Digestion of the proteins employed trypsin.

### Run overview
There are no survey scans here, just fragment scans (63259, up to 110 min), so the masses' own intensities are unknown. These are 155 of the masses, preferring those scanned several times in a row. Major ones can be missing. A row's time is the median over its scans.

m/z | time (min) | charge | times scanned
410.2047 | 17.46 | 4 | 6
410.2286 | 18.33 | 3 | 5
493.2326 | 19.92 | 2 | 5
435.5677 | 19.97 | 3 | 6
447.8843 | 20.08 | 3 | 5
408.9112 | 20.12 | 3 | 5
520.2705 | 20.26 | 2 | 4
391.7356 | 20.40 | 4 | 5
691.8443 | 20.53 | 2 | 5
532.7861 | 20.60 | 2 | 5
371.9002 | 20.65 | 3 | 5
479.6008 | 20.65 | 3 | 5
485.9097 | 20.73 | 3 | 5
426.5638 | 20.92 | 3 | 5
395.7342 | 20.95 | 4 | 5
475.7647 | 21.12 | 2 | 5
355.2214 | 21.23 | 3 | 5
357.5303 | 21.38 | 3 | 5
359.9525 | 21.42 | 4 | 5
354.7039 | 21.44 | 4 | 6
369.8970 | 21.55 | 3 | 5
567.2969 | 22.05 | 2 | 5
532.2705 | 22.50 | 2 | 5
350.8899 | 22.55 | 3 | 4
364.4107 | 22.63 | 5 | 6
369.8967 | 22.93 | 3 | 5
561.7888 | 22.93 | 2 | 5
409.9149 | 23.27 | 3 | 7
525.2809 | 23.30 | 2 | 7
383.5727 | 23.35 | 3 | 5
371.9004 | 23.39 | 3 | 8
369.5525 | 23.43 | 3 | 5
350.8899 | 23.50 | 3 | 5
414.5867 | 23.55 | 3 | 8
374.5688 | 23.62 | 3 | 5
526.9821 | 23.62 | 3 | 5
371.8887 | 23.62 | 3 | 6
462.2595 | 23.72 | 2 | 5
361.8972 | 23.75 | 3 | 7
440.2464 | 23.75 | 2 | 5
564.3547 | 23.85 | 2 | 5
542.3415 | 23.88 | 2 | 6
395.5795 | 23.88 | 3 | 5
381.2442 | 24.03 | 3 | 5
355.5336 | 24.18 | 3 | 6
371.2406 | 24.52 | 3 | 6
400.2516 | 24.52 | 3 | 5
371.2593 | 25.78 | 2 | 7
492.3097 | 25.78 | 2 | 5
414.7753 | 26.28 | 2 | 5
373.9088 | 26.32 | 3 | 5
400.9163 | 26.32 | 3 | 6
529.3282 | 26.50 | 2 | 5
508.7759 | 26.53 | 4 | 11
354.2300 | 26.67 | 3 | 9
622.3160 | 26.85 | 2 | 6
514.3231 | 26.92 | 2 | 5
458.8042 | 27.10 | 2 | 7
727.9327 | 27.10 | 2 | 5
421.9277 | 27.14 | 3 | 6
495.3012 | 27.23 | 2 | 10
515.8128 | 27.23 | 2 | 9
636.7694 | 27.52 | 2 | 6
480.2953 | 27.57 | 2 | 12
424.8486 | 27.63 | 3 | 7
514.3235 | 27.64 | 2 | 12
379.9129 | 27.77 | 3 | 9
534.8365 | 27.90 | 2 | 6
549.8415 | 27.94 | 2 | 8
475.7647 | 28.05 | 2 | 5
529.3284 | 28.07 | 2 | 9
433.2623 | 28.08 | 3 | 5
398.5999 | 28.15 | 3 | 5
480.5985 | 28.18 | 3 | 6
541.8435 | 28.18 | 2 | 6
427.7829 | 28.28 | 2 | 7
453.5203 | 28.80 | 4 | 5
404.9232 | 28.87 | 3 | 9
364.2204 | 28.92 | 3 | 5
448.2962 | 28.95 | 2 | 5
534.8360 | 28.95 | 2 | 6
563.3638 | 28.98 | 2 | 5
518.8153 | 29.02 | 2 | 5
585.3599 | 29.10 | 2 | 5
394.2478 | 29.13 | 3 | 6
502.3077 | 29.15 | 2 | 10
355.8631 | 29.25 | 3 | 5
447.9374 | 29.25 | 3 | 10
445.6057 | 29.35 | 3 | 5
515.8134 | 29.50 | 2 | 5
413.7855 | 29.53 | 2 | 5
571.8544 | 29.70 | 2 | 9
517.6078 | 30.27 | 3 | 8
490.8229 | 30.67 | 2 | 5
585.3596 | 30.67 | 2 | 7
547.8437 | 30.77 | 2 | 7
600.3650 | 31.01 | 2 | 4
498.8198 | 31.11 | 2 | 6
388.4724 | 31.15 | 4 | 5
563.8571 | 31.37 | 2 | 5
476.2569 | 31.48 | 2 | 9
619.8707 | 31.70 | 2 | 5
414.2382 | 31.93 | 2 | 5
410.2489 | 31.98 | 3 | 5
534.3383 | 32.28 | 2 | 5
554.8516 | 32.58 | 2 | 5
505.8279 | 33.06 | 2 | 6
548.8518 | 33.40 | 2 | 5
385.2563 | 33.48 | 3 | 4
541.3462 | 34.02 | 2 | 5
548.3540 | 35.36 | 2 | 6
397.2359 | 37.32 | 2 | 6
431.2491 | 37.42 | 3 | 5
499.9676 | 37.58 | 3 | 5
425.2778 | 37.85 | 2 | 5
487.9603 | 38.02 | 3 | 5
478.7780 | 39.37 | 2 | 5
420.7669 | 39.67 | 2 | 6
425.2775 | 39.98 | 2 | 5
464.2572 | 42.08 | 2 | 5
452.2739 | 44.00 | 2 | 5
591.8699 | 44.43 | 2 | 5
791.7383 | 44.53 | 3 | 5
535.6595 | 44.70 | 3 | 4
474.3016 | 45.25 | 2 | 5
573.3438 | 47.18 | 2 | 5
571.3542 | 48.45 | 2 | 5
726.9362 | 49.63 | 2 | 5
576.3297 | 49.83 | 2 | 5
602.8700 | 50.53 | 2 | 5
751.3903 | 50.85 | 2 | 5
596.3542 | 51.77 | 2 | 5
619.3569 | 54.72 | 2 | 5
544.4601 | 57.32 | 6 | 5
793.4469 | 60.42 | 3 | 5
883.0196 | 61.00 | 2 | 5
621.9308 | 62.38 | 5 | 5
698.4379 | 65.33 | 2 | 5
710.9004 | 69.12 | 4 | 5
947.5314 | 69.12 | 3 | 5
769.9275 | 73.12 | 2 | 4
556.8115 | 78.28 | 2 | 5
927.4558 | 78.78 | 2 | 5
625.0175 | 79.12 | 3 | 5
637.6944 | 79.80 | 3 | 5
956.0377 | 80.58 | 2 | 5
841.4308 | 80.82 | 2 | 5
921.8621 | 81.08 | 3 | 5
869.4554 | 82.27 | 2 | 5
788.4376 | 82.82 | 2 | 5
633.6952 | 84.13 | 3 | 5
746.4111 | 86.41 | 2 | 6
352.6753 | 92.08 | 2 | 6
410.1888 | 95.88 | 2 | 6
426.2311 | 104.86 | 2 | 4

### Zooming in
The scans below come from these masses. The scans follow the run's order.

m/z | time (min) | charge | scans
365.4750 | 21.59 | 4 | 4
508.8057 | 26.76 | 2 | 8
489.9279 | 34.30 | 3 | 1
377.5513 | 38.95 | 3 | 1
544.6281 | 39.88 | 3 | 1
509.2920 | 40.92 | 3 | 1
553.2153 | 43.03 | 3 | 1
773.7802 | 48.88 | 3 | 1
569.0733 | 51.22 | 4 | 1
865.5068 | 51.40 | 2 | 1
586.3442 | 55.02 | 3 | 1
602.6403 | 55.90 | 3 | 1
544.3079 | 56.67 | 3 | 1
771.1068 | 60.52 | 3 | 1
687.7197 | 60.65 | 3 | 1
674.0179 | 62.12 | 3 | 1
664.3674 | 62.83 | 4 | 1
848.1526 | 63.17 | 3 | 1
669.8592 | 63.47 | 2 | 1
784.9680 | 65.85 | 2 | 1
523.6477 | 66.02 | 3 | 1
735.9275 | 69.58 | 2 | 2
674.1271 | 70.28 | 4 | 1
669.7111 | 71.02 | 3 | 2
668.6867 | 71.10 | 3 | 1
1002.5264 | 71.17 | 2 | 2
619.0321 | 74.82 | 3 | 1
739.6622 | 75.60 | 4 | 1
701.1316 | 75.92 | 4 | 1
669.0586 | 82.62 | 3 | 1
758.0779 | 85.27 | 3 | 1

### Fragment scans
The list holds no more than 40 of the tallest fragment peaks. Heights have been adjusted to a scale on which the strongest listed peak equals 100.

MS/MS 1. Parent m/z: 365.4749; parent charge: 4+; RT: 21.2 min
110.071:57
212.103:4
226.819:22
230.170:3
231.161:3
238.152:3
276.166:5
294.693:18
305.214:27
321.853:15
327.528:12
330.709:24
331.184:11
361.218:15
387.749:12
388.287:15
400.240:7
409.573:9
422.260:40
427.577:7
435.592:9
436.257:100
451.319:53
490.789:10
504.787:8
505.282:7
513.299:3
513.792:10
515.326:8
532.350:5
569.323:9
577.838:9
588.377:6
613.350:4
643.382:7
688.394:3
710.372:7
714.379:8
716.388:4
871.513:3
Best candidate: [TMTpro]-RAQPNHK[TMTpro], 99%
Labelled peaks:
110.071:57 = imm(H)
212.103:4 = internal PN
226.819:22 = ?
230.170:3 = ?
231.161:3 = b1^2
238.152:3 = ?
276.166:5 = ?
294.693:18 = y2^2
305.214:27 = intact tag
321.853:15 = ?
327.528:12 = ?
330.709:24 = b3^2
331.184:11 = ?
361.218:15 = prec-NH3^4
387.749:12 = ?
388.287:15 = ?
400.240:7 = y4^2
409.573:9 = ?
422.260:40 = ?
427.577:7 = ?
435.592:9 = ?
436.257:100 = b5^2
451.319:53 = y1
490.789:10 = ?
504.787:8 = b6^2
505.282:7 = ?
513.299:3 = ?
513.792:10 = ?
515.326:8 = b2-NH3
532.350:5 = b2
569.323:9 = ?
577.838:9 = ?
588.377:6 = y2
613.350:4 = ?
643.382:7 = b3-NH3
688.394:3 = ?
710.372:7 = ?
714.379:8 = ?
716.388:4 = ?
871.513:3 = b5

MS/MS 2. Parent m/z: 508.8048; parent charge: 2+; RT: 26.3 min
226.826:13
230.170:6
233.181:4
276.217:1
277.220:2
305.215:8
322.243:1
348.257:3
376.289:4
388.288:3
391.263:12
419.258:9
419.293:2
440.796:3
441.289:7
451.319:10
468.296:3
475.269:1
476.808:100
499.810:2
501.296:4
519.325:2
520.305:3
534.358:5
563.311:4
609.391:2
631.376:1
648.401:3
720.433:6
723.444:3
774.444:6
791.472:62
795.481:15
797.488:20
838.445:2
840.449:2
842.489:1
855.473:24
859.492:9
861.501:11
Best candidate: none found

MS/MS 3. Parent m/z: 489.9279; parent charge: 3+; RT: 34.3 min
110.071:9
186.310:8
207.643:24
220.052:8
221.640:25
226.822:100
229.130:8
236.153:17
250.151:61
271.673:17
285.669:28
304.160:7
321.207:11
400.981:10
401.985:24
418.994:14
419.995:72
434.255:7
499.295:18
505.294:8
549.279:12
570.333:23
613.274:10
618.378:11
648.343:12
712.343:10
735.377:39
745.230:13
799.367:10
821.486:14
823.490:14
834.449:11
Best candidate: [TMTpro]-HGAVSVM[Oxidation]QYR, 99%
Labelled peaks:
110.071:9 = imm(H)
186.310:8 = ?
207.643:24 = ?
220.052:8 = ?
221.640:25 = b1^2
226.822:100 = ?
229.130:8 = ?
236.153:17 = ?
250.151:61 = b2^2
271.673:17 = ?
285.669:28 = b3^2
304.160:7 = ?
321.207:11 = ?
400.981:10 = ?
401.985:24 = ?
418.994:14 = ?
419.995:72 = ?
434.255:7 = ?
499.295:18 = b2
505.294:8 = ?
549.279:12 = y4-CH4SO
570.333:23 = b3
613.274:10 = y4
618.378:11 = ?
648.343:12 = y5-CH4SO
712.343:10 = y5
735.377:39 = y6-CH4SO
745.230:13 = ?
799.367:10 = y6
821.486:14 = ?
823.490:14 = ?
834.449:11 = y7-CH4SO

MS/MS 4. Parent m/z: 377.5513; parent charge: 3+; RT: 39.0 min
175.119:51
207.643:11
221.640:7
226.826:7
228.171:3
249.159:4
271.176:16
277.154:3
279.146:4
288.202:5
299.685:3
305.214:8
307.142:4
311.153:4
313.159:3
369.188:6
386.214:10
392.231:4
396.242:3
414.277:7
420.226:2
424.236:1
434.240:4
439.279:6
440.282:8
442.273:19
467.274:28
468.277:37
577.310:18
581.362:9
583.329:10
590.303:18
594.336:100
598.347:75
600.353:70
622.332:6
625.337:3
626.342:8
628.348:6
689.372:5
Best candidate: [TMTpro]-HVGFPNR, 95%
Labelled peaks:
175.119:51 = y1
207.643:11 = ?
221.640:7 = b1^2
226.826:7 = ?
228.171:3 = ?
249.159:4 = ?
271.176:16 = b2^2
277.154:3 = ?
279.146:4 = ?
288.202:5 = ?
299.685:3 = b3^2
305.214:8 = intact tag
307.142:4 = ?
311.153:4 = ?
313.159:3 = ?
369.188:6 = y3-NH3
386.214:10 = y3
392.231:4 = ?
396.242:3 = ?
414.277:7 = a1
420.226:2 = ?
424.236:1 = ?
434.240:4 = ?
439.279:6 = ?
440.282:8 = ?
442.273:19 = b1
467.274:28 = ?
468.277:37 = ?
577.310:18 = ?
581.362:9 = ?
583.329:10 = ?
590.303:18 = y5
594.336:100 = ?
598.347:75 = ?
600.353:70 = ?
622.332:6 = ?
625.337:3 = ?
626.342:8 = ?
628.348:6 = ?
689.372:5 = y6

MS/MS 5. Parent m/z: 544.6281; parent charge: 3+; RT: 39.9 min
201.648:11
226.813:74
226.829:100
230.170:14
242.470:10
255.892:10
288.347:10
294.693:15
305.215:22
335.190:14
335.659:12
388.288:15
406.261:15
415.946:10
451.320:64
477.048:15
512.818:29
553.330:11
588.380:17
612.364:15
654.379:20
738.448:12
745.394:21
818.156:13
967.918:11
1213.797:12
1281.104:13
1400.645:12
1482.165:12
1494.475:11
Best candidate: [TMTpro]-TFTM[Oxidation]ENHK[TMTpro], 99%
Labelled peaks:
201.648:11 = ?
226.813:74 = ?
226.829:100 = ?
230.170:14 = ?
242.470:10 = ?
255.892:10 = ?
288.347:10 = ?
294.693:15 = y2^2
305.215:22 = intact tag
335.190:14 = ?
335.659:12 = ?
388.288:15 = ?
406.261:15 = b1
415.946:10 = ?
451.320:64 = y1
477.048:15 = ?
512.818:29 = ?
553.330:11 = b2
588.380:17 = y2
612.364:15 = ?
654.379:20 = b3
738.448:12 = ?
745.394:21 = ?
818.156:13 = ?
967.918:11 = ?
1213.797:12 = ?
1281.104:13 = ?
1400.645:12 = ?
1482.165:12 = ?
1494.475:11 = ?

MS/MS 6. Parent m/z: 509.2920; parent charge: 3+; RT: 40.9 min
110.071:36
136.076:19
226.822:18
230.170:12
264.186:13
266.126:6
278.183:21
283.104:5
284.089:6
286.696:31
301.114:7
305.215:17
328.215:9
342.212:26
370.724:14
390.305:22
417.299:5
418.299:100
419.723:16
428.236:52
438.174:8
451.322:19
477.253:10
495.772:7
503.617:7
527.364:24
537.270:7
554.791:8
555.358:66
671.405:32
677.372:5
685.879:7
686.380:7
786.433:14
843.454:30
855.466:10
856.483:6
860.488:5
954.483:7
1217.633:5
Best candidate: [TMTpro]-LHQGDYGK[TMTpro], 99%
Labelled peaks:
110.071:36 = imm(H)
136.076:19 = imm(Y)
226.822:18 = ?
230.170:12 = ?
264.186:13 = ?
266.126:6 = internal HQ
278.183:21 = b2^2
283.104:5 = ?
284.089:6 = ?
286.696:31 = ?
301.114:7 = internal QGD
305.215:17 = intact tag
328.215:9 = ?
342.212:26 = b3^2
370.724:14 = b4^2
390.305:22 = a1
417.299:5 = ?
418.299:100 = b1
419.723:16 = b5-NH3^2
428.236:52 = b5^2
438.174:8 = internal HQGD
451.322:19 = y1
477.253:10 = y6-H2O^2
495.772:7 = ?
503.617:7 = prec-NH3^3
527.364:24 = a2
537.270:7 = ?
554.791:8 = y7^2
555.358:66 = b2
671.405:32 = y3
677.372:5 = ?
685.879:7 = ?
686.380:7 = ?
786.433:14 = y4
843.454:30 = y5
855.466:10 = b5
856.483:6 = ?
860.488:5 = ?
954.483:7 = y6-NH3
1217.633:5 = ?

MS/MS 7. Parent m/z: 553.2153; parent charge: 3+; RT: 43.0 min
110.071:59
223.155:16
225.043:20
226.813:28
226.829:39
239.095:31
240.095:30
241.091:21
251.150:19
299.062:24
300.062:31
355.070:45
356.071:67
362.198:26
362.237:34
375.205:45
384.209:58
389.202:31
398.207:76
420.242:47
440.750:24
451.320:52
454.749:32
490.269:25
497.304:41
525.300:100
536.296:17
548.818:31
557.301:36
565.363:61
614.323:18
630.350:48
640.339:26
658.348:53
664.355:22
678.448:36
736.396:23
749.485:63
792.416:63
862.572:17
Best candidate: no reliable match

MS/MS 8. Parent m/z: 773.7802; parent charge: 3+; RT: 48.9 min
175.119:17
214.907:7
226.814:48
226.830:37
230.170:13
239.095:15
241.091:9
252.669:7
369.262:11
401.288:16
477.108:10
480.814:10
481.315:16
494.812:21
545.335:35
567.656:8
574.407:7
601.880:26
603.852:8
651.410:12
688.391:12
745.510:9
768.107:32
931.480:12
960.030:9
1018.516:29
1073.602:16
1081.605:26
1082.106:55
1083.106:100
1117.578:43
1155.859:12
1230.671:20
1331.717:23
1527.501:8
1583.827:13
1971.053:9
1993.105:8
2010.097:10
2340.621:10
Best candidate: [TMTpro]-K[TMTpro]NHTIVSNESAEIIR, 99%
Labelled peaks:
175.119:17 = y1
214.907:7 = ?
226.814:48 = ?
226.830:37 = ?
230.170:13 = ?
239.095:15 = ?
241.091:9 = ?
252.669:7 = ?
369.262:11 = b1^2
401.288:16 = y3
477.108:10 = ?
480.814:10 = ?
481.315:16 = ?
494.812:21 = b3^2
545.335:35 = b4^2
567.656:8 = ?
574.407:7 = ?
601.880:26 = b5^2
603.852:8 = ?
651.410:12 = b6^2
688.391:12 = y6
745.510:9 = ?
768.107:32 = prec-NH3^3
931.480:12 = y8
960.030:9 = b12^2
1018.516:29 = y9
1073.602:16 = ?
1081.605:26 = ?
1082.106:55 = ?
1083.106:100 = ?
1117.578:43 = y10
1155.859:12 = ?
1230.671:20 = y11
1331.717:23 = y12
1527.501:8 = ?
1583.827:13 = ?
1971.053:9 = ?
1993.105:8 = ?
2010.097:10 = ?
2340.621:10 = ?

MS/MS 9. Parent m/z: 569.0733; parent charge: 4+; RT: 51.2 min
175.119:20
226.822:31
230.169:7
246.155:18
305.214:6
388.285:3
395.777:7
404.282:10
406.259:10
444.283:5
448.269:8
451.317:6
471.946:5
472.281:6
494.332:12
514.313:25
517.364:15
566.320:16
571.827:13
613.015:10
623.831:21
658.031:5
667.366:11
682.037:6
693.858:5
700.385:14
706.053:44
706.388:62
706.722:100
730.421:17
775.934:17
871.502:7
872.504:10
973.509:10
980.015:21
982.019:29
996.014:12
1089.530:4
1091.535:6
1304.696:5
Best candidate: [TMTpro]-VLVRDEDDGK[TMTpro]TYVR, 99%
Labelled peaks:
175.119:20 = y1
226.822:31 = ?
230.169:7 = ?
246.155:18 = ?
305.214:6 = intact tag
388.285:3 = ?
395.777:7 = ?
404.282:10 = b1
406.259:10 = ?
444.283:5 = b5^2
448.269:8 = ?
451.317:6 = ?
471.946:5 = ?
472.281:6 = ?
494.332:12 = ?
514.313:25 = y6^2
517.364:15 = b2
566.320:16 = b7^2
571.827:13 = y7^2
613.015:10 = b11^3
623.831:21 = b8^2
658.031:5 = ?
667.366:11 = b12^3
682.037:6 = ?
693.858:5 = y9^2
700.385:14 = b13^3
706.053:44 = ?
706.388:62 = ?
706.722:100 = ?
730.421:17 = ?
775.934:17 = ?
871.502:7 = ?
872.504:10 = ?
973.509:10 = ?
980.015:21 = ?
982.019:29 = ?
996.014:12 = ?
1089.530:4 = ?
1091.535:6 = ?
1304.696:5 = ?

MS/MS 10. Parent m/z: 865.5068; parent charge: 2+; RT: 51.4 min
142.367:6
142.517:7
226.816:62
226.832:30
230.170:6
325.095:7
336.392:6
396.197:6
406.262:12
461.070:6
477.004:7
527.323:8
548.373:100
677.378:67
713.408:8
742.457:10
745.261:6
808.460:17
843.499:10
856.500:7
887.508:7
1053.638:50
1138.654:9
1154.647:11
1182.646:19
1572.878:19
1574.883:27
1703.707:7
Best candidate: [TMTpro]-TVGDPLTGHPK[TMTpro], 99%
Labelled peaks:
142.367:6 = ?
142.517:7 = ?
226.816:62 = ?
226.832:30 = ?
230.170:6 = ?
325.095:7 = ?
336.392:6 = ?
396.197:6 = ?
406.262:12 = b1
461.070:6 = ?
477.004:7 = ?
527.323:8 = y7^2
548.373:100 = y2
677.378:67 = b4
713.408:8 = ?
742.457:10 = y4
745.261:6 = ?
808.460:17 = ?
843.499:10 = y5
856.500:7 = prec-H2O^2
887.508:7 = b6
1053.638:50 = y7
1138.654:9 = ?
1154.647:11 = a9
1182.646:19 = b9
1572.878:19 = ?
1574.883:27 = ?
1703.707:7 = ?

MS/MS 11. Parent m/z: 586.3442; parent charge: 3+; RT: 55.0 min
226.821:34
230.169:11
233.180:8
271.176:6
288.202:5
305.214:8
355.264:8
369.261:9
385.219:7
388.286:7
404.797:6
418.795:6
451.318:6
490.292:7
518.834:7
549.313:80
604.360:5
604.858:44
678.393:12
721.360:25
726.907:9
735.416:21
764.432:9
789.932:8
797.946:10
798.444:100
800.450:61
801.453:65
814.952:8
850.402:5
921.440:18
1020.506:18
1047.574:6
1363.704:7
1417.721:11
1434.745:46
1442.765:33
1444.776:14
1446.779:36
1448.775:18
Best candidate: [TMTpro]-K[TMTpro]VAEGDFNIR, 99%
Labelled peaks:
226.821:34 = ?
230.169:11 = ?
233.180:8 = ?
271.176:6 = y2-NH3
288.202:5 = y2
305.214:8 = intact tag
355.264:8 = ?
369.261:9 = b1^2
385.219:7 = y3-NH3
388.286:7 = ?
404.797:6 = ?
418.795:6 = b2^2
451.318:6 = ?
490.292:7 = ?
518.834:7 = b4^2
549.313:80 = y4
604.360:5 = ?
604.858:44 = b6^2
678.393:12 = b7^2
721.360:25 = y6
726.907:9 = b8-NH3^2
735.416:21 = b8^2
764.432:9 = ?
789.932:8 = ?
797.946:10 = ?
798.444:100 = ?
800.450:61 = ?
801.453:65 = ?
814.952:8 = ?
850.402:5 = y7
921.440:18 = y8
1020.506:18 = y9
1047.574:6 = ?
1363.704:7 = ?
1417.721:11 = ?
1434.745:46 = ?
1442.765:33 = ?
1444.776:14 = ?
1446.779:36 = ?
1448.775:18 = ?

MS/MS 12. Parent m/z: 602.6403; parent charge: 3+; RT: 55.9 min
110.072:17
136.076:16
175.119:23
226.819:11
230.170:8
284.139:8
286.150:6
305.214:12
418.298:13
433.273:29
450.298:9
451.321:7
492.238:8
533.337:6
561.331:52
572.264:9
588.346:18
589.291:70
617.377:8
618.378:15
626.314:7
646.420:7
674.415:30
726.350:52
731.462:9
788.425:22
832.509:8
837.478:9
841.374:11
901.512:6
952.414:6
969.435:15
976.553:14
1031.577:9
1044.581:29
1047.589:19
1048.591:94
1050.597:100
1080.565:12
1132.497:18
Best candidate: [TMTpro]-QQLYQDHPWMR, 99%
Labelled peaks:
110.072:17 = imm(H)
136.076:16 = imm(Y)
175.119:23 = y1
226.819:11 = ?
230.170:8 = ?
284.139:8 = internal PW
286.150:6 = ?
305.214:12 = intact tag
418.298:13 = ?
433.273:29 = b1
450.298:9 = ?
451.321:7 = ?
492.238:8 = y3
533.337:6 = a2
561.331:52 = b2
572.264:9 = y4-NH3
588.346:18 = ?
589.291:70 = y4
617.377:8 = ?
618.378:15 = ?
626.314:7 = ?
646.420:7 = a3
674.415:30 = b3
726.350:52 = y5
731.462:9 = ?
788.425:22 = ?
832.509:8 = ?
837.478:9 = b4
841.374:11 = y6
901.512:6 = ?
952.414:6 = y7-NH3
969.435:15 = y7
976.553:14 = ?
1031.577:9 = ?
1044.581:29 = ?
1047.589:19 = ?
1048.591:94 = ?
1050.597:100 = ?
1080.565:12 = b6
1132.497:18 = y8

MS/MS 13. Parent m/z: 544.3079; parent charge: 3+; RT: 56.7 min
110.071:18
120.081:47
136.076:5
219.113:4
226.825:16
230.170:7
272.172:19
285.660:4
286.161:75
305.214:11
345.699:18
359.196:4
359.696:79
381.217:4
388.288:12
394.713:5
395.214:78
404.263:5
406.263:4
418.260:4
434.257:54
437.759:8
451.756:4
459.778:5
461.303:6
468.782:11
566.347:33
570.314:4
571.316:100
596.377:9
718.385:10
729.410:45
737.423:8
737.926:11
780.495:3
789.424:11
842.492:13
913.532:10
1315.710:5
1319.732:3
Best candidate: [TMTpro]-EHFAIYK[TMTpro]D, 99%
Labelled peaks:
110.071:18 = imm(H)
120.081:47 = imm(F)
136.076:5 = imm(Y)
219.113:4 = internal FA
226.825:16 = ?
230.170:7 = ?
272.172:19 = ?
285.660:4 = ?
286.161:75 = b2^2
305.214:11 = intact tag
345.699:18 = ?
359.196:4 = ?
359.696:79 = b3^2
381.217:4 = ?
388.288:12 = ?
394.713:5 = ?
395.214:78 = b4^2
404.263:5 = ?
406.263:4 = a1
418.260:4 = ?
434.257:54 = b1
437.759:8 = ?
451.756:4 = b5^2
459.778:5 = ?
461.303:6 = ?
468.782:11 = ?
566.347:33 = y2
570.314:4 = ?
571.316:100 = b2
596.377:9 = internal YK[TMTpro]
718.385:10 = b3
729.410:45 = y3
737.423:8 = ?
737.926:11 = ?
780.495:3 = internal AIYK[TMTpro]
789.424:11 = b4
842.492:13 = y4
913.532:10 = y5
1315.710:5 = ?
1319.732:3 = ?

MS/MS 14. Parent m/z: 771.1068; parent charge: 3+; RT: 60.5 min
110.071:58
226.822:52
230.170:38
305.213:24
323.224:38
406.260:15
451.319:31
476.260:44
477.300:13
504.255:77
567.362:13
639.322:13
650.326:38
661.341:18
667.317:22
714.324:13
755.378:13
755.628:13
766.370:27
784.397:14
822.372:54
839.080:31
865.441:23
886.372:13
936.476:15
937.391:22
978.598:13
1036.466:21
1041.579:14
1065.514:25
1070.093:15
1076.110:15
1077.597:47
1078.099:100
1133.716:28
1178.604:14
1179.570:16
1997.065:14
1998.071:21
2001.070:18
Best candidate: [TMTpro]-M[Oxidation]SNVP[Oxidation]AELK[TMTpro]YSK[TMTpro], 25%
Labelled peaks:
110.071:58 = ?
226.822:52 = ?
230.170:38 = ?
305.213:24 = intact tag
323.224:38 = ?
406.260:15 = ?
451.319:31 = y1
476.260:44 = ?
477.300:13 = ?
504.255:77 = ?
567.362:13 = y4^2
639.322:13 = ?
650.326:38 = ?
661.341:18 = ?
667.317:22 = ?
714.324:13 = ?
755.378:13 = ?
755.628:13 = ?
766.370:27 = ?
784.397:14 = ?
822.372:54 = ?
839.080:31 = ?
865.441:23 = b5
886.372:13 = ?
936.476:15 = b6
937.391:22 = ?
978.598:13 = ?
1036.466:21 = ?
1041.579:14 = ?
1065.514:25 = b7
1070.093:15 = ?
1076.110:15 = ?
1077.597:47 = ?
1078.099:100 = ?
1133.716:28 = y4
1178.604:14 = b8
1179.570:16 = ?
1997.065:14 = ?
1998.071:21 = ?
2001.070:18 = ?

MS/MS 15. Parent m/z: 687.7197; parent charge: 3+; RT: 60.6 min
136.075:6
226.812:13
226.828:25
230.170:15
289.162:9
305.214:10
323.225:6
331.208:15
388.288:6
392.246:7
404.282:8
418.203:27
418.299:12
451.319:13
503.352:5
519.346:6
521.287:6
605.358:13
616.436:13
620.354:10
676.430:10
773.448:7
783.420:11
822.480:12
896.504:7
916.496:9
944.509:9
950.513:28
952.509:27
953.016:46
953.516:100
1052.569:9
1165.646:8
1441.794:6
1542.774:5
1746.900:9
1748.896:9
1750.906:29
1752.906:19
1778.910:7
Best candidate: [TMTpro]-SEVYILSK[TMTpro]DEGGR, 99%
Labelled peaks:
136.075:6 = imm(Y)
226.812:13 = ?
226.828:25 = ?
230.170:15 = ?
289.162:9 = y3
305.214:10 = intact tag
323.225:6 = ?
331.208:15 = ?
388.288:6 = ?
392.246:7 = b1
404.282:8 = ?
418.203:27 = y4
418.299:12 = ?
451.319:13 = ?
503.352:5 = ?
519.346:6 = ?
521.287:6 = b2
605.358:13 = ?
616.436:13 = ?
620.354:10 = b3
676.430:10 = ?
773.448:7 = ?
783.420:11 = b4
822.480:12 = b9^2
896.504:7 = b5
916.496:9 = ?
944.509:9 = ?
950.513:28 = ?
952.509:27 = ?
953.016:46 = ?
953.516:100 = ?
1052.569:9 = y7
1165.646:8 = y8
1441.794:6 = y10
1542.774:5 = ?
1746.900:9 = ?
1748.896:9 = ?
1750.906:29 = ?
1752.906:19 = ?
1778.910:7 = ?

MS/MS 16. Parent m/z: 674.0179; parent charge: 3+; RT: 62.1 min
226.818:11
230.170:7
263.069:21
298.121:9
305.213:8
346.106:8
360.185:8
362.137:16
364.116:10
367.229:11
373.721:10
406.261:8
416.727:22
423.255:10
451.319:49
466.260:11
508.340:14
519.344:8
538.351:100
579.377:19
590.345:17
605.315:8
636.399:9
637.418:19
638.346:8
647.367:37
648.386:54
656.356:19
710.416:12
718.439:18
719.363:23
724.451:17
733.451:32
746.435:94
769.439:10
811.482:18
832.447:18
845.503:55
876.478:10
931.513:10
Best candidate: [TMTpro]-TLEPMSAEM[Oxidation]MQK[TMTpro], 95%
Labelled peaks:
226.818:11 = ?
230.170:7 = ?
263.069:21 = ?
298.121:9 = ?
305.213:8 = intact tag
346.106:8 = ?
360.185:8 = ?
362.137:16 = ?
364.116:10 = ?
367.229:11 = ?
373.721:10 = ?
406.261:8 = b1
416.727:22 = ?
423.255:10 = ?
451.319:49 = y1
466.260:11 = ?
508.340:14 = ?
519.344:8 = b2
538.351:100 = ?
579.377:19 = y2
590.345:17 = ?
605.315:8 = ?
636.399:9 = ?
637.418:19 = ?
638.346:8 = ?
647.367:37 = ?
648.386:54 = b3
656.356:19 = ?
710.416:12 = y3
718.439:18 = ?
719.363:23 = ?
724.451:17 = ?
733.451:32 = ?
746.435:94 = ?
769.439:10 = ?
811.482:18 = ?
832.447:18 = ?
845.503:55 = ?
876.478:10 = b5
931.513:10 = ?
Probable second peptide in the scan: [TMTpro]-GLDGVVM[Oxidation]DTSSVSK[TMTpro] (3+, m/z 673.70): y2 538.351; b3 590.345; y3 637.418; b4 647.367; y4 724.451; b5 746.435; y5 811.482; b6 845.503

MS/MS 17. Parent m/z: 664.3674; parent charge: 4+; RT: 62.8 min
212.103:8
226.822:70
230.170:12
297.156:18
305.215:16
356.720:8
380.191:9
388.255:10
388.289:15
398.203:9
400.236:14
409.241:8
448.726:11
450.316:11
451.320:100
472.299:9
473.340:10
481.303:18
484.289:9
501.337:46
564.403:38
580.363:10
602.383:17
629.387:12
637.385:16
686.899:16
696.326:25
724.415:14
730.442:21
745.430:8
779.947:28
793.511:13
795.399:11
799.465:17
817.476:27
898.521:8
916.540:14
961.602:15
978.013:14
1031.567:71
Best candidate: SHDALTAVTSLSVDK[TMTpro]TSGEK[TMTpro], 99%
Labelled peaks:
212.103:8 = ?
226.822:70 = ?
230.170:12 = ?
297.156:18 = ?
305.215:16 = intact tag
356.720:8 = ?
380.191:9 = ?
388.255:10 = ?
388.289:15 = ?
398.203:9 = b8^2
400.236:14 = ?
409.241:8 = ?
448.726:11 = b9^2
450.316:11 = ?
451.320:100 = y1
472.299:9 = ?
473.340:10 = ?
481.303:18 = ?
484.289:9 = ?
501.337:46 = ?
564.403:38 = ?
580.363:10 = y2
602.383:17 = ?
629.387:12 = y6^2
637.385:16 = y3
686.899:16 = y7^2
696.326:25 = b7
724.415:14 = y4
730.442:21 = ?
745.430:8 = ?
779.947:28 = y9^2
793.511:13 = ?
795.399:11 = b8
799.465:17 = ?
817.476:27 = ?
898.521:8 = ?
916.540:14 = ?
961.602:15 = ?
978.013:14 = ?
1031.567:71 = ?

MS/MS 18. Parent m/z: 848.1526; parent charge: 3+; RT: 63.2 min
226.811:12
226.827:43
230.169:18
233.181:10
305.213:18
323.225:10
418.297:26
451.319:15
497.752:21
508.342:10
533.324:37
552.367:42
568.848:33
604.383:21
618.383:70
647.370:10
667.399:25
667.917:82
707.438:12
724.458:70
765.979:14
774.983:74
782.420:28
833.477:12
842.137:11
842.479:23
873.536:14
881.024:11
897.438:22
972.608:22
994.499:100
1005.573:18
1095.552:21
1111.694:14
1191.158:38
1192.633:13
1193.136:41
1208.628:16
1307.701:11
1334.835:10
Best candidate: [TMTpro]-IDGNK[TMTpro]VVLTPN[Deamidated]DDTK[TMTpro], 98%
Labelled peaks:
226.811:12 = ?
226.827:43 = ?
230.169:18 = ?
233.181:10 = ?
305.213:18 = intact tag
323.225:10 = ?
418.297:26 = b1
451.319:15 = y1
497.752:21 = y6^2
508.342:10 = ?
533.324:37 = b2
552.367:42 = y2
568.848:33 = b5^2
604.383:21 = ?
618.383:70 = b6^2
647.370:10 = ?
667.399:25 = y3
667.917:82 = b7^2
707.438:12 = ?
724.458:70 = b8^2
765.979:14 = b9-H2O^2
774.983:74 = b9^2
782.420:28 = y4
833.477:12 = ?
842.137:11 = ?
842.479:23 = prec-NH3^3
873.536:14 = ?
881.024:11 = b11^2
897.438:22 = y5
972.608:22 = ?
994.499:100 = y6
1005.573:18 = y13^2
1095.552:21 = y7
1111.694:14 = ?
1191.158:38 = ?
1192.633:13 = ?
1193.136:41 = ?
1208.628:16 = y8
1307.701:11 = y9
1334.835:10 = b7

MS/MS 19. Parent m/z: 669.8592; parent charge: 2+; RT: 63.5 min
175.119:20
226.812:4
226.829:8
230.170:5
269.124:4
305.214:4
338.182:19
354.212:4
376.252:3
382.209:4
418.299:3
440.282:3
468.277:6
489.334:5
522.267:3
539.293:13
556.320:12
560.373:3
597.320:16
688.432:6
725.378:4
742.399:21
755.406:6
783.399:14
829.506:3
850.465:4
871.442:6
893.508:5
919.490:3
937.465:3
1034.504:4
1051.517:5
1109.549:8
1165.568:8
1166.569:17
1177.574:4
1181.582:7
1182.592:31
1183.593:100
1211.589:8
Best candidate: [TMTpro]-YEWPGNIR, 99%
Labelled peaks:
175.119:20 = y1
226.812:4 = ?
226.829:8 = ?
230.170:5 = ?
269.124:4 = internal PGN
305.214:4 = intact tag
338.182:19 = ?
354.212:4 = ?
376.252:3 = ?
382.209:4 = internal PGNI
418.299:3 = ?
440.282:3 = a1
468.277:6 = b1
489.334:5 = ?
522.267:3 = ?
539.293:13 = y5-NH3
556.320:12 = y5
560.373:3 = ?
597.320:16 = b2
688.432:6 = ?
725.378:4 = y6-NH3
742.399:21 = y6
755.406:6 = a3
783.399:14 = b3
829.506:3 = ?
850.465:4 = ?
871.442:6 = y7
893.508:5 = ?
919.490:3 = ?
937.465:3 = b5
1034.504:4 = ?
1051.517:5 = b6
1109.549:8 = ?
1165.568:8 = ?
1166.569:17 = ?
1177.574:4 = ?
1181.582:7 = ?
1182.592:31 = ?
1183.593:100 = ?
1211.589:8 = ?

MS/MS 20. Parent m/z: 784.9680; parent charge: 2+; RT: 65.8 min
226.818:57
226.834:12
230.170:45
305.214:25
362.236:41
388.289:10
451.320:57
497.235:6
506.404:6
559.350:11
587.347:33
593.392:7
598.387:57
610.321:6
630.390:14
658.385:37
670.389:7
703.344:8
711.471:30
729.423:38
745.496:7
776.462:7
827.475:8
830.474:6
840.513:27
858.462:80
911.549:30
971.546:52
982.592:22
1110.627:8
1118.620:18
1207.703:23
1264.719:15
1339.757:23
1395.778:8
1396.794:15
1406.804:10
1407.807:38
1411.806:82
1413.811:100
Best candidate: [TMTpro]-GPQAAEIFK[TMTpro], 99%
Labelled peaks:
226.818:57 = ?
226.834:12 = ?
230.170:45 = ?
305.214:25 = intact tag
362.236:41 = b1
388.289:10 = ?
451.320:57 = y1
497.235:6 = internal PQAAE
506.404:6 = ?
559.350:11 = a3
587.347:33 = b3
593.392:7 = ?
598.387:57 = y2
610.321:6 = internal PQAAEI
630.390:14 = a4
658.385:37 = b4
670.389:7 = ?
703.344:8 = ?
711.471:30 = y3
729.423:38 = b5
745.496:7 = ?
776.462:7 = prec-NH3^2
827.475:8 = ?
830.474:6 = a6
840.513:27 = y4
858.462:80 = b6
911.549:30 = y5
971.546:52 = b7
982.592:22 = y6
1110.627:8 = ?
1118.620:18 = b8
1207.703:23 = y8
1264.719:15 = ?
1339.757:23 = ?
1395.778:8 = ?
1396.794:15 = ?
1406.804:10 = ?
1407.807:38 = ?
1411.806:82 = ?
1413.811:100 = ?

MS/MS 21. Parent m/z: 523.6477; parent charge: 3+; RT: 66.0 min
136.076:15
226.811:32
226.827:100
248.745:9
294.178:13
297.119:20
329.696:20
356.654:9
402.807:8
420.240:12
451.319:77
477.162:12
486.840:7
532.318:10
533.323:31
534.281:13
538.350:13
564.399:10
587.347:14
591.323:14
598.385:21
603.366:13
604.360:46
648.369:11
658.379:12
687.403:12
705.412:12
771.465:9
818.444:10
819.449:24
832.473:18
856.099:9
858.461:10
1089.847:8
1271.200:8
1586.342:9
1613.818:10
Same neutral mass as scan 20, in a different charge state and at about the same time. The peaks in common include scan 20's b3, b4, b6, y1 and y2.
Best candidate: [TMTpro]-GPQAAEIFK[TMTpro], 99%
Labelled peaks:
136.076:15 = ?
226.811:32 = ?
226.827:100 = ?
248.745:9 = ?
294.178:13 = ?
297.119:20 = ?
329.696:20 = ?
356.654:9 = ?
402.807:8 = ?
420.240:12 = ?
451.319:77 = y1
477.162:12 = ?
486.840:7 = ?
532.318:10 = ?
533.323:31 = ?
534.281:13 = ?
538.350:13 = ?
564.399:10 = ?
587.347:14 = b3
591.323:14 = ?
598.385:21 = y2
603.366:13 = ?
604.360:46 = y8^2
648.369:11 = ?
658.379:12 = b4
687.403:12 = ?
705.412:12 = ?
771.465:9 = ?
818.444:10 = ?
819.449:24 = ?
832.473:18 = ?
856.099:9 = ?
858.461:10 = b6
1089.847:8 = ?
1271.200:8 = ?
1586.342:9 = ?
1613.818:10 = ?

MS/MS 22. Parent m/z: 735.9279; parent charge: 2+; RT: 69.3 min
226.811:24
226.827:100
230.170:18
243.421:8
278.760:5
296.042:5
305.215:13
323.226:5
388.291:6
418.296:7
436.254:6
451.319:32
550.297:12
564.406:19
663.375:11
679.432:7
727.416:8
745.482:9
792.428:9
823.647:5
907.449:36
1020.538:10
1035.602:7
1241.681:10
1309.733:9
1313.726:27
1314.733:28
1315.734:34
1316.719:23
Best candidate: [TMTpro]-MNLEN[Deamidated]LK[TMTpro], 50% / [TMTpro]-MNIEN[Deamidated]LK[TMTpro], 50%
Leucine and isoleucine cannot be told apart here.
Labelled peaks, taking the likeliest candidate:
226.811:24 = ?
226.827:100 = ?
230.170:18 = ?
243.421:8 = ?
278.760:5 = ?
296.042:5 = ?
305.215:13 = intact tag
323.226:5 = ?
388.291:6 = ?
418.296:7 = ?
436.254:6 = b1
451.319:32 = y1
550.297:12 = b2
564.406:19 = y2
663.375:11 = b3
679.432:7 = y3
727.416:8 = prec-NH3^2
745.482:9 = ?
792.428:9 = b4
823.647:5 = ?
907.449:36 = b5
1020.538:10 = b6
1035.602:7 = y6
1241.681:10 = ?
1309.733:9 = ?
1313.726:27 = ?
1314.733:28 = ?
1315.734:34 = ?
1316.719:23 = ?

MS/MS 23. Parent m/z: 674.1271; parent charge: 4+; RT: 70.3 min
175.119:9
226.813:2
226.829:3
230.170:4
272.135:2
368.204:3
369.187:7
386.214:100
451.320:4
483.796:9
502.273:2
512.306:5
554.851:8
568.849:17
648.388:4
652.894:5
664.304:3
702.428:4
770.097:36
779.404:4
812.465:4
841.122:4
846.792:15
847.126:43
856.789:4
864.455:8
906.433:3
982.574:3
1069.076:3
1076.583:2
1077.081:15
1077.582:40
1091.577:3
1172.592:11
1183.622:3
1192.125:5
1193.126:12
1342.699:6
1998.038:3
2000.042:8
Best candidate: [TMTpro]-NK[TMTpro]DGIPAVVERLEYDPNR, 99%
Labelled peaks:
175.119:9 = y1
226.813:2 = ?
226.829:3 = ?
230.170:4 = ?
272.135:2 = y2-NH3
368.204:3 = y3-H2O
369.187:7 = y3-NH3
386.214:100 = y3
451.320:4 = ?
483.796:9 = b3^2
502.273:2 = ?
512.306:5 = b4^2
554.851:8 = ?
568.849:17 = b5^2
648.388:4 = ?
652.894:5 = b7^2
664.304:3 = y5
702.428:4 = b8^2
770.097:36 = b15^3
779.404:4 = y13^2
812.465:4 = ?
841.122:4 = ?
846.792:15 = ?
847.126:43 = ?
856.789:4 = ?
864.455:8 = y15^2
906.433:3 = y7
982.574:3 = ?
1069.076:3 = ?
1076.583:2 = ?
1077.081:15 = ?
1077.582:40 = ?
1091.577:3 = ?
1172.592:11 = ?
1183.622:3 = ?
1192.125:5 = ?
1193.126:12 = ?
1342.699:6 = ?
1998.038:3 = ?
2000.042:8 = ?

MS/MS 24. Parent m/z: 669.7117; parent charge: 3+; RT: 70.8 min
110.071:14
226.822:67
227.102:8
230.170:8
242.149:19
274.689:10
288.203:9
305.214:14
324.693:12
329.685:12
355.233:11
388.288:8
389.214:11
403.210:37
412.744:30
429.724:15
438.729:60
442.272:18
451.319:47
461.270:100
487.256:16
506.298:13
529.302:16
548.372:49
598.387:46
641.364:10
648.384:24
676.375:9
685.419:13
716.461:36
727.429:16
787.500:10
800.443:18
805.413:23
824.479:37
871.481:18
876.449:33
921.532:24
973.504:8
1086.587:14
Best candidate: [TMTpro]-HSFEAPLPPEFK[TMTpro], 99%
Labelled peaks:
110.071:14 = imm(H)
226.822:67 = ?
227.102:8 = internal PE
230.170:8 = ?
242.149:19 = ?
274.689:10 = ?
288.203:9 = ?
305.214:14 = intact tag
324.693:12 = ?
329.685:12 = b3-H2O^2
355.233:11 = ?
388.288:8 = ?
389.214:11 = ?
403.210:37 = b4^2
412.744:30 = y4^2
429.724:15 = b5-H2O^2
438.729:60 = b5^2
442.272:18 = b1
451.319:47 = y1
461.270:100 = y5^2
487.256:16 = b6^2
506.298:13 = ?
529.302:16 = b2
548.372:49 = ?
598.387:46 = y2
641.364:10 = ?
648.384:24 = ?
676.375:9 = b3
685.419:13 = ?
716.461:36 = ?
727.429:16 = y3
787.500:10 = ?
800.443:18 = ?
805.413:23 = b4
824.479:37 = y4
871.481:18 = ?
876.449:33 = b5
921.532:24 = y5
973.504:8 = b6
1086.587:14 = b7

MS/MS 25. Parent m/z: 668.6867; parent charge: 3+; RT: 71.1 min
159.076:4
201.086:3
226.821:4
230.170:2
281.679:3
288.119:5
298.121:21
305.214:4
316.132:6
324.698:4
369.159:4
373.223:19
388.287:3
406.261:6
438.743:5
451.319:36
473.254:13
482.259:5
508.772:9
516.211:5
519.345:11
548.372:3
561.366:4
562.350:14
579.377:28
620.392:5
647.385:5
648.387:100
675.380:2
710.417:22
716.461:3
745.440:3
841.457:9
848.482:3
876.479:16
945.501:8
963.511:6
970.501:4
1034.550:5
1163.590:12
Relative to scan 16, this peptide measures about 15.99 Da lighter. Shared peaks include scan 16's b1, b2, b3, b5, y1, y2 and y3.
Best candidate: [TMTpro]-TLEPMSAEMMQK[TMTpro], 99%
Labelled peaks:
159.076:4 = internal SA
201.086:3 = internal AE
226.821:4 = ?
230.170:2 = ?
281.679:3 = y2-NH3^2
288.119:5 = internal SAE
298.121:21 = internal PMS-H2O
305.214:4 = intact tag
316.132:6 = internal PMS
324.698:4 = ?
369.159:4 = ?
373.223:19 = ?
388.287:3 = ?
406.261:6 = b1
438.743:5 = ?
451.319:36 = y1
473.254:13 = ?
482.259:5 = ?
508.772:9 = ?
516.211:5 = internal PMSAE
519.345:11 = b2
548.372:3 = ?
561.366:4 = y2-H2O
562.350:14 = y2-NH3
579.377:28 = y2
620.392:5 = a3
647.385:5 = ?
648.387:100 = b3
675.380:2 = ?
710.417:22 = y3
716.461:3 = ?
745.440:3 = b4
841.457:9 = y4
848.482:3 = a5
876.479:16 = b5
945.501:8 = b6-H2O
963.511:6 = b6
970.501:4 = y5
1034.550:5 = b7
1163.590:12 = b8

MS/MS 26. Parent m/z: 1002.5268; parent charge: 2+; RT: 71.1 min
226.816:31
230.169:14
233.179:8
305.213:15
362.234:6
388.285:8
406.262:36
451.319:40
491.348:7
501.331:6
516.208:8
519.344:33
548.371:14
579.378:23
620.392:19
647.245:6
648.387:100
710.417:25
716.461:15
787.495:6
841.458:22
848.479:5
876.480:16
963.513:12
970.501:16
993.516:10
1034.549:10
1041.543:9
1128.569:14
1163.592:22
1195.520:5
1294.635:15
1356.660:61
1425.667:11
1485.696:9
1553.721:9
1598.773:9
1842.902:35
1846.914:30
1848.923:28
The same neutral mass as scan 25, at another charge and at about the same time. Shared peaks include that scan's b6, b7, b8, y1, y2, y3, y4 and y5.
Best candidate: [TMTpro]-TLEPMSAEMMQK[TMTpro], 99%
Labelled peaks:
226.816:31 = ?
230.169:14 = ?
233.179:8 = ?
305.213:15 = intact tag
362.234:6 = ?
388.285:8 = ?
406.262:36 = b1
451.319:40 = y1
491.348:7 = a2
501.331:6 = b2-H2O
516.208:8 = internal PMSAE
519.344:33 = b2
548.371:14 = ?
579.378:23 = y2
620.392:19 = a3
647.245:6 = ?
648.387:100 = b3
710.417:25 = y3
716.461:15 = ?
787.495:6 = ?
841.458:22 = y4
848.479:5 = ?
876.480:16 = b5
963.513:12 = b6
970.501:16 = y5
993.516:10 = prec-H2O^2
1034.549:10 = b7
1041.543:9 = y6
1128.569:14 = y7
1163.592:22 = b8
1195.520:5 = ?
1294.635:15 = b9
1356.660:61 = y9
1425.667:11 = b10
1485.696:9 = y10
1553.721:9 = b11
1598.773:9 = ?
1842.902:35 = ?
1846.914:30 = ?
1848.923:28 = ?

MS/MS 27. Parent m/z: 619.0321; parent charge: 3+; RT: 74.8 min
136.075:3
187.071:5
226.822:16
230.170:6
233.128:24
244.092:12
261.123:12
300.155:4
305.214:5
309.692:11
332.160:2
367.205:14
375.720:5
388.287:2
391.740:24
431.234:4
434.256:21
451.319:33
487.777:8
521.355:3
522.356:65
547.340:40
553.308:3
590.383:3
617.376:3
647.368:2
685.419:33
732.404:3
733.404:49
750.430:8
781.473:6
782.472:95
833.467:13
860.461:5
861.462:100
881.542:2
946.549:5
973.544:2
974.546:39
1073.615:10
Best candidate: [TMTpro]-ELADQLVPYAK[TMTpro], 99%
Labelled peaks:
136.075:3 = imm(Y)
187.071:5 = internal AD
226.822:16 = ?
230.170:6 = ?
233.128:24 = internal PY-CO
244.092:12 = internal DQ
261.123:12 = internal PY
300.155:4 = internal LAD
305.214:5 = intact tag
309.692:11 = ?
332.160:2 = internal PYA
367.205:14 = ?
375.720:5 = ?
388.287:2 = ?
391.740:24 = y4^2
431.234:4 = ?
434.256:21 = b1
451.319:33 = y1
487.777:8 = ?
521.355:3 = ?
522.356:65 = y2
547.340:40 = b2
553.308:3 = ?
590.383:3 = a3
617.376:3 = ?
647.368:2 = ?
685.419:33 = y3
732.404:3 = ?
733.404:49 = b4
750.430:8 = ?
781.473:6 = ?
782.472:95 = y4
833.467:13 = a5
860.461:5 = ?
861.462:100 = b5
881.542:2 = y5
946.549:5 = a6
973.544:2 = ?
974.546:39 = b6
1073.615:10 = b7

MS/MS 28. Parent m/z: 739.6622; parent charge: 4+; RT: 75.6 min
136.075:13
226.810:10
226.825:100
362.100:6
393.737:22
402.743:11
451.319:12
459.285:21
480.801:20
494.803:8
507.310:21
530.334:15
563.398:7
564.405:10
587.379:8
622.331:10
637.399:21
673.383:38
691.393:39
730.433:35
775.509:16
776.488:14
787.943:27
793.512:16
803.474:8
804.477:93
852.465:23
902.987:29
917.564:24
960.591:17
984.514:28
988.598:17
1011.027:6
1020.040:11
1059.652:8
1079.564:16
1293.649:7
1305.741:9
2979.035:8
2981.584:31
Best candidate: [TMTpro]-TTPSIIAYTQ[Deamidated]DGETLVGQPAK[TMTpro]R, 99%
Labelled peaks:
136.075:13 = imm(Y)
226.810:10 = ?
226.825:100 = y3^3
362.100:6 = ?
393.737:22 = ?
402.743:11 = ?
451.319:12 = ?
459.285:21 = ?
480.801:20 = y6^2
494.803:8 = ?
507.310:21 = b2
530.334:15 = y7^2
563.398:7 = ?
564.405:10 = ?
587.379:8 = ?
622.331:10 = ?
637.399:21 = y9^2
673.383:38 = b4-H2O
691.393:39 = b4
730.433:35 = y11^2
775.509:16 = y4
776.488:14 = a5
787.943:27 = y12^2
793.512:16 = ?
803.474:8 = ?
804.477:93 = b5
852.465:23 = y13^2
902.987:29 = y14^2
917.564:24 = b6
960.591:17 = y6
984.514:28 = y15^2
988.598:17 = b7
1011.027:6 = y16-H2O^2
1020.040:11 = y16^2
1059.652:8 = y7
1079.564:16 = ?
1293.649:7 = ?
1305.741:9 = ?
2979.035:8 = ?
2981.584:31 = ?

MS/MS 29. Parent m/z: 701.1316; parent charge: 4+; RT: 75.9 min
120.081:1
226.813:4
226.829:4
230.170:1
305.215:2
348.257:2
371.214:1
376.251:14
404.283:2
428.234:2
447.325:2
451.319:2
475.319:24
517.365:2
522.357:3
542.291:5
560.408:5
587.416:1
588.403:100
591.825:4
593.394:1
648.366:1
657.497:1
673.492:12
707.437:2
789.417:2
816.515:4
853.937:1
Best candidate: [TMTpro]-LGEHNIDVLE[Dehydrated]GNEQFINAAK[TMTpro], 75% / [TMTpro]-LGEHNIDVLEGNE[Dehydrated]QFINAAK[TMTpro], 10%
The site of the modification is ambiguous.
Labelled peaks, taking the likeliest candidate:
120.081:1 = imm(F)
226.813:4 = ?
226.829:4 = ?
230.170:1 = ?
305.215:2 = intact tag
348.257:2 = ?
371.214:1 = b4^2
376.251:14 = ?
404.283:2 = ?
428.234:2 = b5^2
447.325:2 = a2
451.319:2 = y1
475.319:24 = b2
517.365:2 = ?
522.357:3 = y2
542.291:5 = b7^2
560.408:5 = ?
587.416:1 = ?
588.403:100 = ?
591.825:4 = b8^2
593.394:1 = y3
648.366:1 = b9^2
657.497:1 = ?
673.492:12 = ?
707.437:2 = y4
789.417:2 = b12^2
816.515:4 = ?
853.937:1 = b13^2

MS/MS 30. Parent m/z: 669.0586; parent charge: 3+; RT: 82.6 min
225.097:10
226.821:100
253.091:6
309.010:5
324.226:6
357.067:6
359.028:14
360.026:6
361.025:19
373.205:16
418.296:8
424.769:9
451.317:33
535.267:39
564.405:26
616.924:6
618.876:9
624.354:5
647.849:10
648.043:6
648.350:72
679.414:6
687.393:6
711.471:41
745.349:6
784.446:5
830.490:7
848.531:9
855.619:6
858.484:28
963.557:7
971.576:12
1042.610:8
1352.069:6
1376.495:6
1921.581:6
Best candidate: [TMTpro]-DDIPLLAN[Deamidated]HFLK[TMTpro], 99%
Labelled peaks:
225.097:10 = internal N[Deamidated]H-CO
226.821:100 = ?
253.091:6 = internal N[Deamidated]H
309.010:5 = ?
324.226:6 = internal IPL
357.067:6 = ?
359.028:14 = ?
360.026:6 = ?
361.025:19 = ?
373.205:16 = ?
418.296:8 = ?
424.769:9 = y4^2
451.317:33 = y1
535.267:39 = b2
564.405:26 = y2
616.924:6 = ?
618.876:9 = ?
624.354:5 = ?
647.849:10 = b9^2
648.043:6 = ?
648.350:72 = b3
679.414:6 = y9^2
687.393:6 = ?
711.471:41 = y3
745.349:6 = ?
784.446:5 = ?
830.490:7 = a5
848.531:9 = y4
855.619:6 = ?
858.484:28 = b5
963.557:7 = y5
971.576:12 = b6
1042.610:8 = b7
1352.069:6 = ?
1376.495:6 = ?
1921.581:6 = ?

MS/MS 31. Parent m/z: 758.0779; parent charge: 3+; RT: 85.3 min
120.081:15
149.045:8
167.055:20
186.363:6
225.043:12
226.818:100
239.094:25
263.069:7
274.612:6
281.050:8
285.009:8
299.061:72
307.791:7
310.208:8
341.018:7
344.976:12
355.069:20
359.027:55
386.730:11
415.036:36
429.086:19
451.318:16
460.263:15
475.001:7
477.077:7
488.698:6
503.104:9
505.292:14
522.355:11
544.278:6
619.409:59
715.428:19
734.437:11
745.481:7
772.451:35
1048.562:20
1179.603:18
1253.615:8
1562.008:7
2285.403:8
Best candidate: [TMTpro]-AEPLGFEMIVM[Oxidation]DPAK[TMTpro], 98%
Labelled peaks:
120.081:15 = imm(F)
149.045:8 = ?
167.055:20 = ?
186.363:6 = ?
225.043:12 = ?
226.818:100 = ?
239.094:25 = ?
263.069:7 = ?
274.612:6 = ?
281.050:8 = ?
285.009:8 = ?
299.061:72 = ?
307.791:7 = ?
310.208:8 = y3^2
341.018:7 = ?
344.976:12 = ?
355.069:20 = ?
359.027:55 = ?
386.730:11 = ?
415.036:36 = ?
429.086:19 = ?
451.318:16 = y1
460.263:15 = ?
475.001:7 = ?
477.077:7 = ?
488.698:6 = ?
503.104:9 = ?
505.292:14 = b2
522.355:11 = y2
544.278:6 = internal PLGFE
619.409:59 = y3
715.428:19 = b4
734.437:11 = y4
745.481:7 = ?
772.451:35 = b5
1048.562:20 = b7
1179.603:18 = b8
1253.615:8 = ?
1562.008:7 = ?
2285.403:8 = ?

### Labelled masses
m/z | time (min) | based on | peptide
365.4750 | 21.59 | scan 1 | [TMTpro]-RAQPNHK[TMTpro]
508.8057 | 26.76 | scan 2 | unknown
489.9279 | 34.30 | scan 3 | [TMTpro]-HGAVSVM[Oxidation]QYR
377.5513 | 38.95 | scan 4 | [TMTpro]-HVGFPNR
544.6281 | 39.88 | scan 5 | [TMTpro]-TFTM[Oxidation]ENHK[TMTpro]
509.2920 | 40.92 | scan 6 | [TMTpro]-LHQGDYGK[TMTpro]
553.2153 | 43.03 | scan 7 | unknown
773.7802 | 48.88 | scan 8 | [TMTpro]-K[TMTpro]NHTIVSNESAEIIR
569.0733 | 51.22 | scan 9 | [TMTpro]-VLVRDEDDGK[TMTpro]TYVR
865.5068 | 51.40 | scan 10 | [TMTpro]-TVGDPLTGHPK[TMTpro]
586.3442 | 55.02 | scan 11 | [TMTpro]-K[TMTpro]VAEGDFNIR
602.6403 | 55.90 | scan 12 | [TMTpro]-QQLYQDHPWMR
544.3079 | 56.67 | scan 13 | [TMTpro]-EHFAIYK[TMTpro]D
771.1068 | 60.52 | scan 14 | [TMTpro]-M[Oxidation]SNVP[Oxidation]AELK[TMTpro]YSK[TMTpro] (only a guess)
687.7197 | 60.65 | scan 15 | [TMTpro]-SEVYILSK[TMTpro]DEGGR
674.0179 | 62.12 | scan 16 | [TMTpro]-TLEPMSAEM[Oxidation]MQK[TMTpro]
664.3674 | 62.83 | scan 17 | SHDALTAVTSLSVDK[TMTpro]TSGEK[TMTpro]
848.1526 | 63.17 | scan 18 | [TMTpro]-IDGNK[TMTpro]VVLTPN[Deamidated]DDTK[TMTpro]
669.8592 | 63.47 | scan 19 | [TMTpro]-YEWPGNIR
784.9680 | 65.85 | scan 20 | [TMTpro]-GPQAAEIFK[TMTpro]
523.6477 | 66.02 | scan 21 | [TMTpro]-GPQAAEIFK[TMTpro]
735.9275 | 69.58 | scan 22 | [TMTpro]-MNLEN[Deamidated]LK[TMTpro] (I or L uncertain)
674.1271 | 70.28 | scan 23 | [TMTpro]-NK[TMTpro]DGIPAVVERLEYDPNR
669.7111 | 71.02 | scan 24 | [TMTpro]-HSFEAPLPPEFK[TMTpro]
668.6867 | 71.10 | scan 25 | [TMTpro]-TLEPMSAEMMQK[TMTpro]
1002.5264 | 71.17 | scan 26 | [TMTpro]-TLEPMSAEMMQK[TMTpro]
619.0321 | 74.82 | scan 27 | [TMTpro]-ELADQLVPYAK[TMTpro]
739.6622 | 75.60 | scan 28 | [TMTpro]-TTPSIIAYTQ[Deamidated]DGETLVGQPAK[TMTpro]R
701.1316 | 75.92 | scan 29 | [TMTpro]-LGEHNIDVLE[Dehydrated]GNEQFINAAK[TMTpro] (site uncertain)
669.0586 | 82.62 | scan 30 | [TMTpro]-DDIPLLAN[Deamidated]HFLK[TMTpro]
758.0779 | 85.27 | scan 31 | [TMTpro]-AEPLGFEMIVM[Oxidation]DPAK[TMTpro]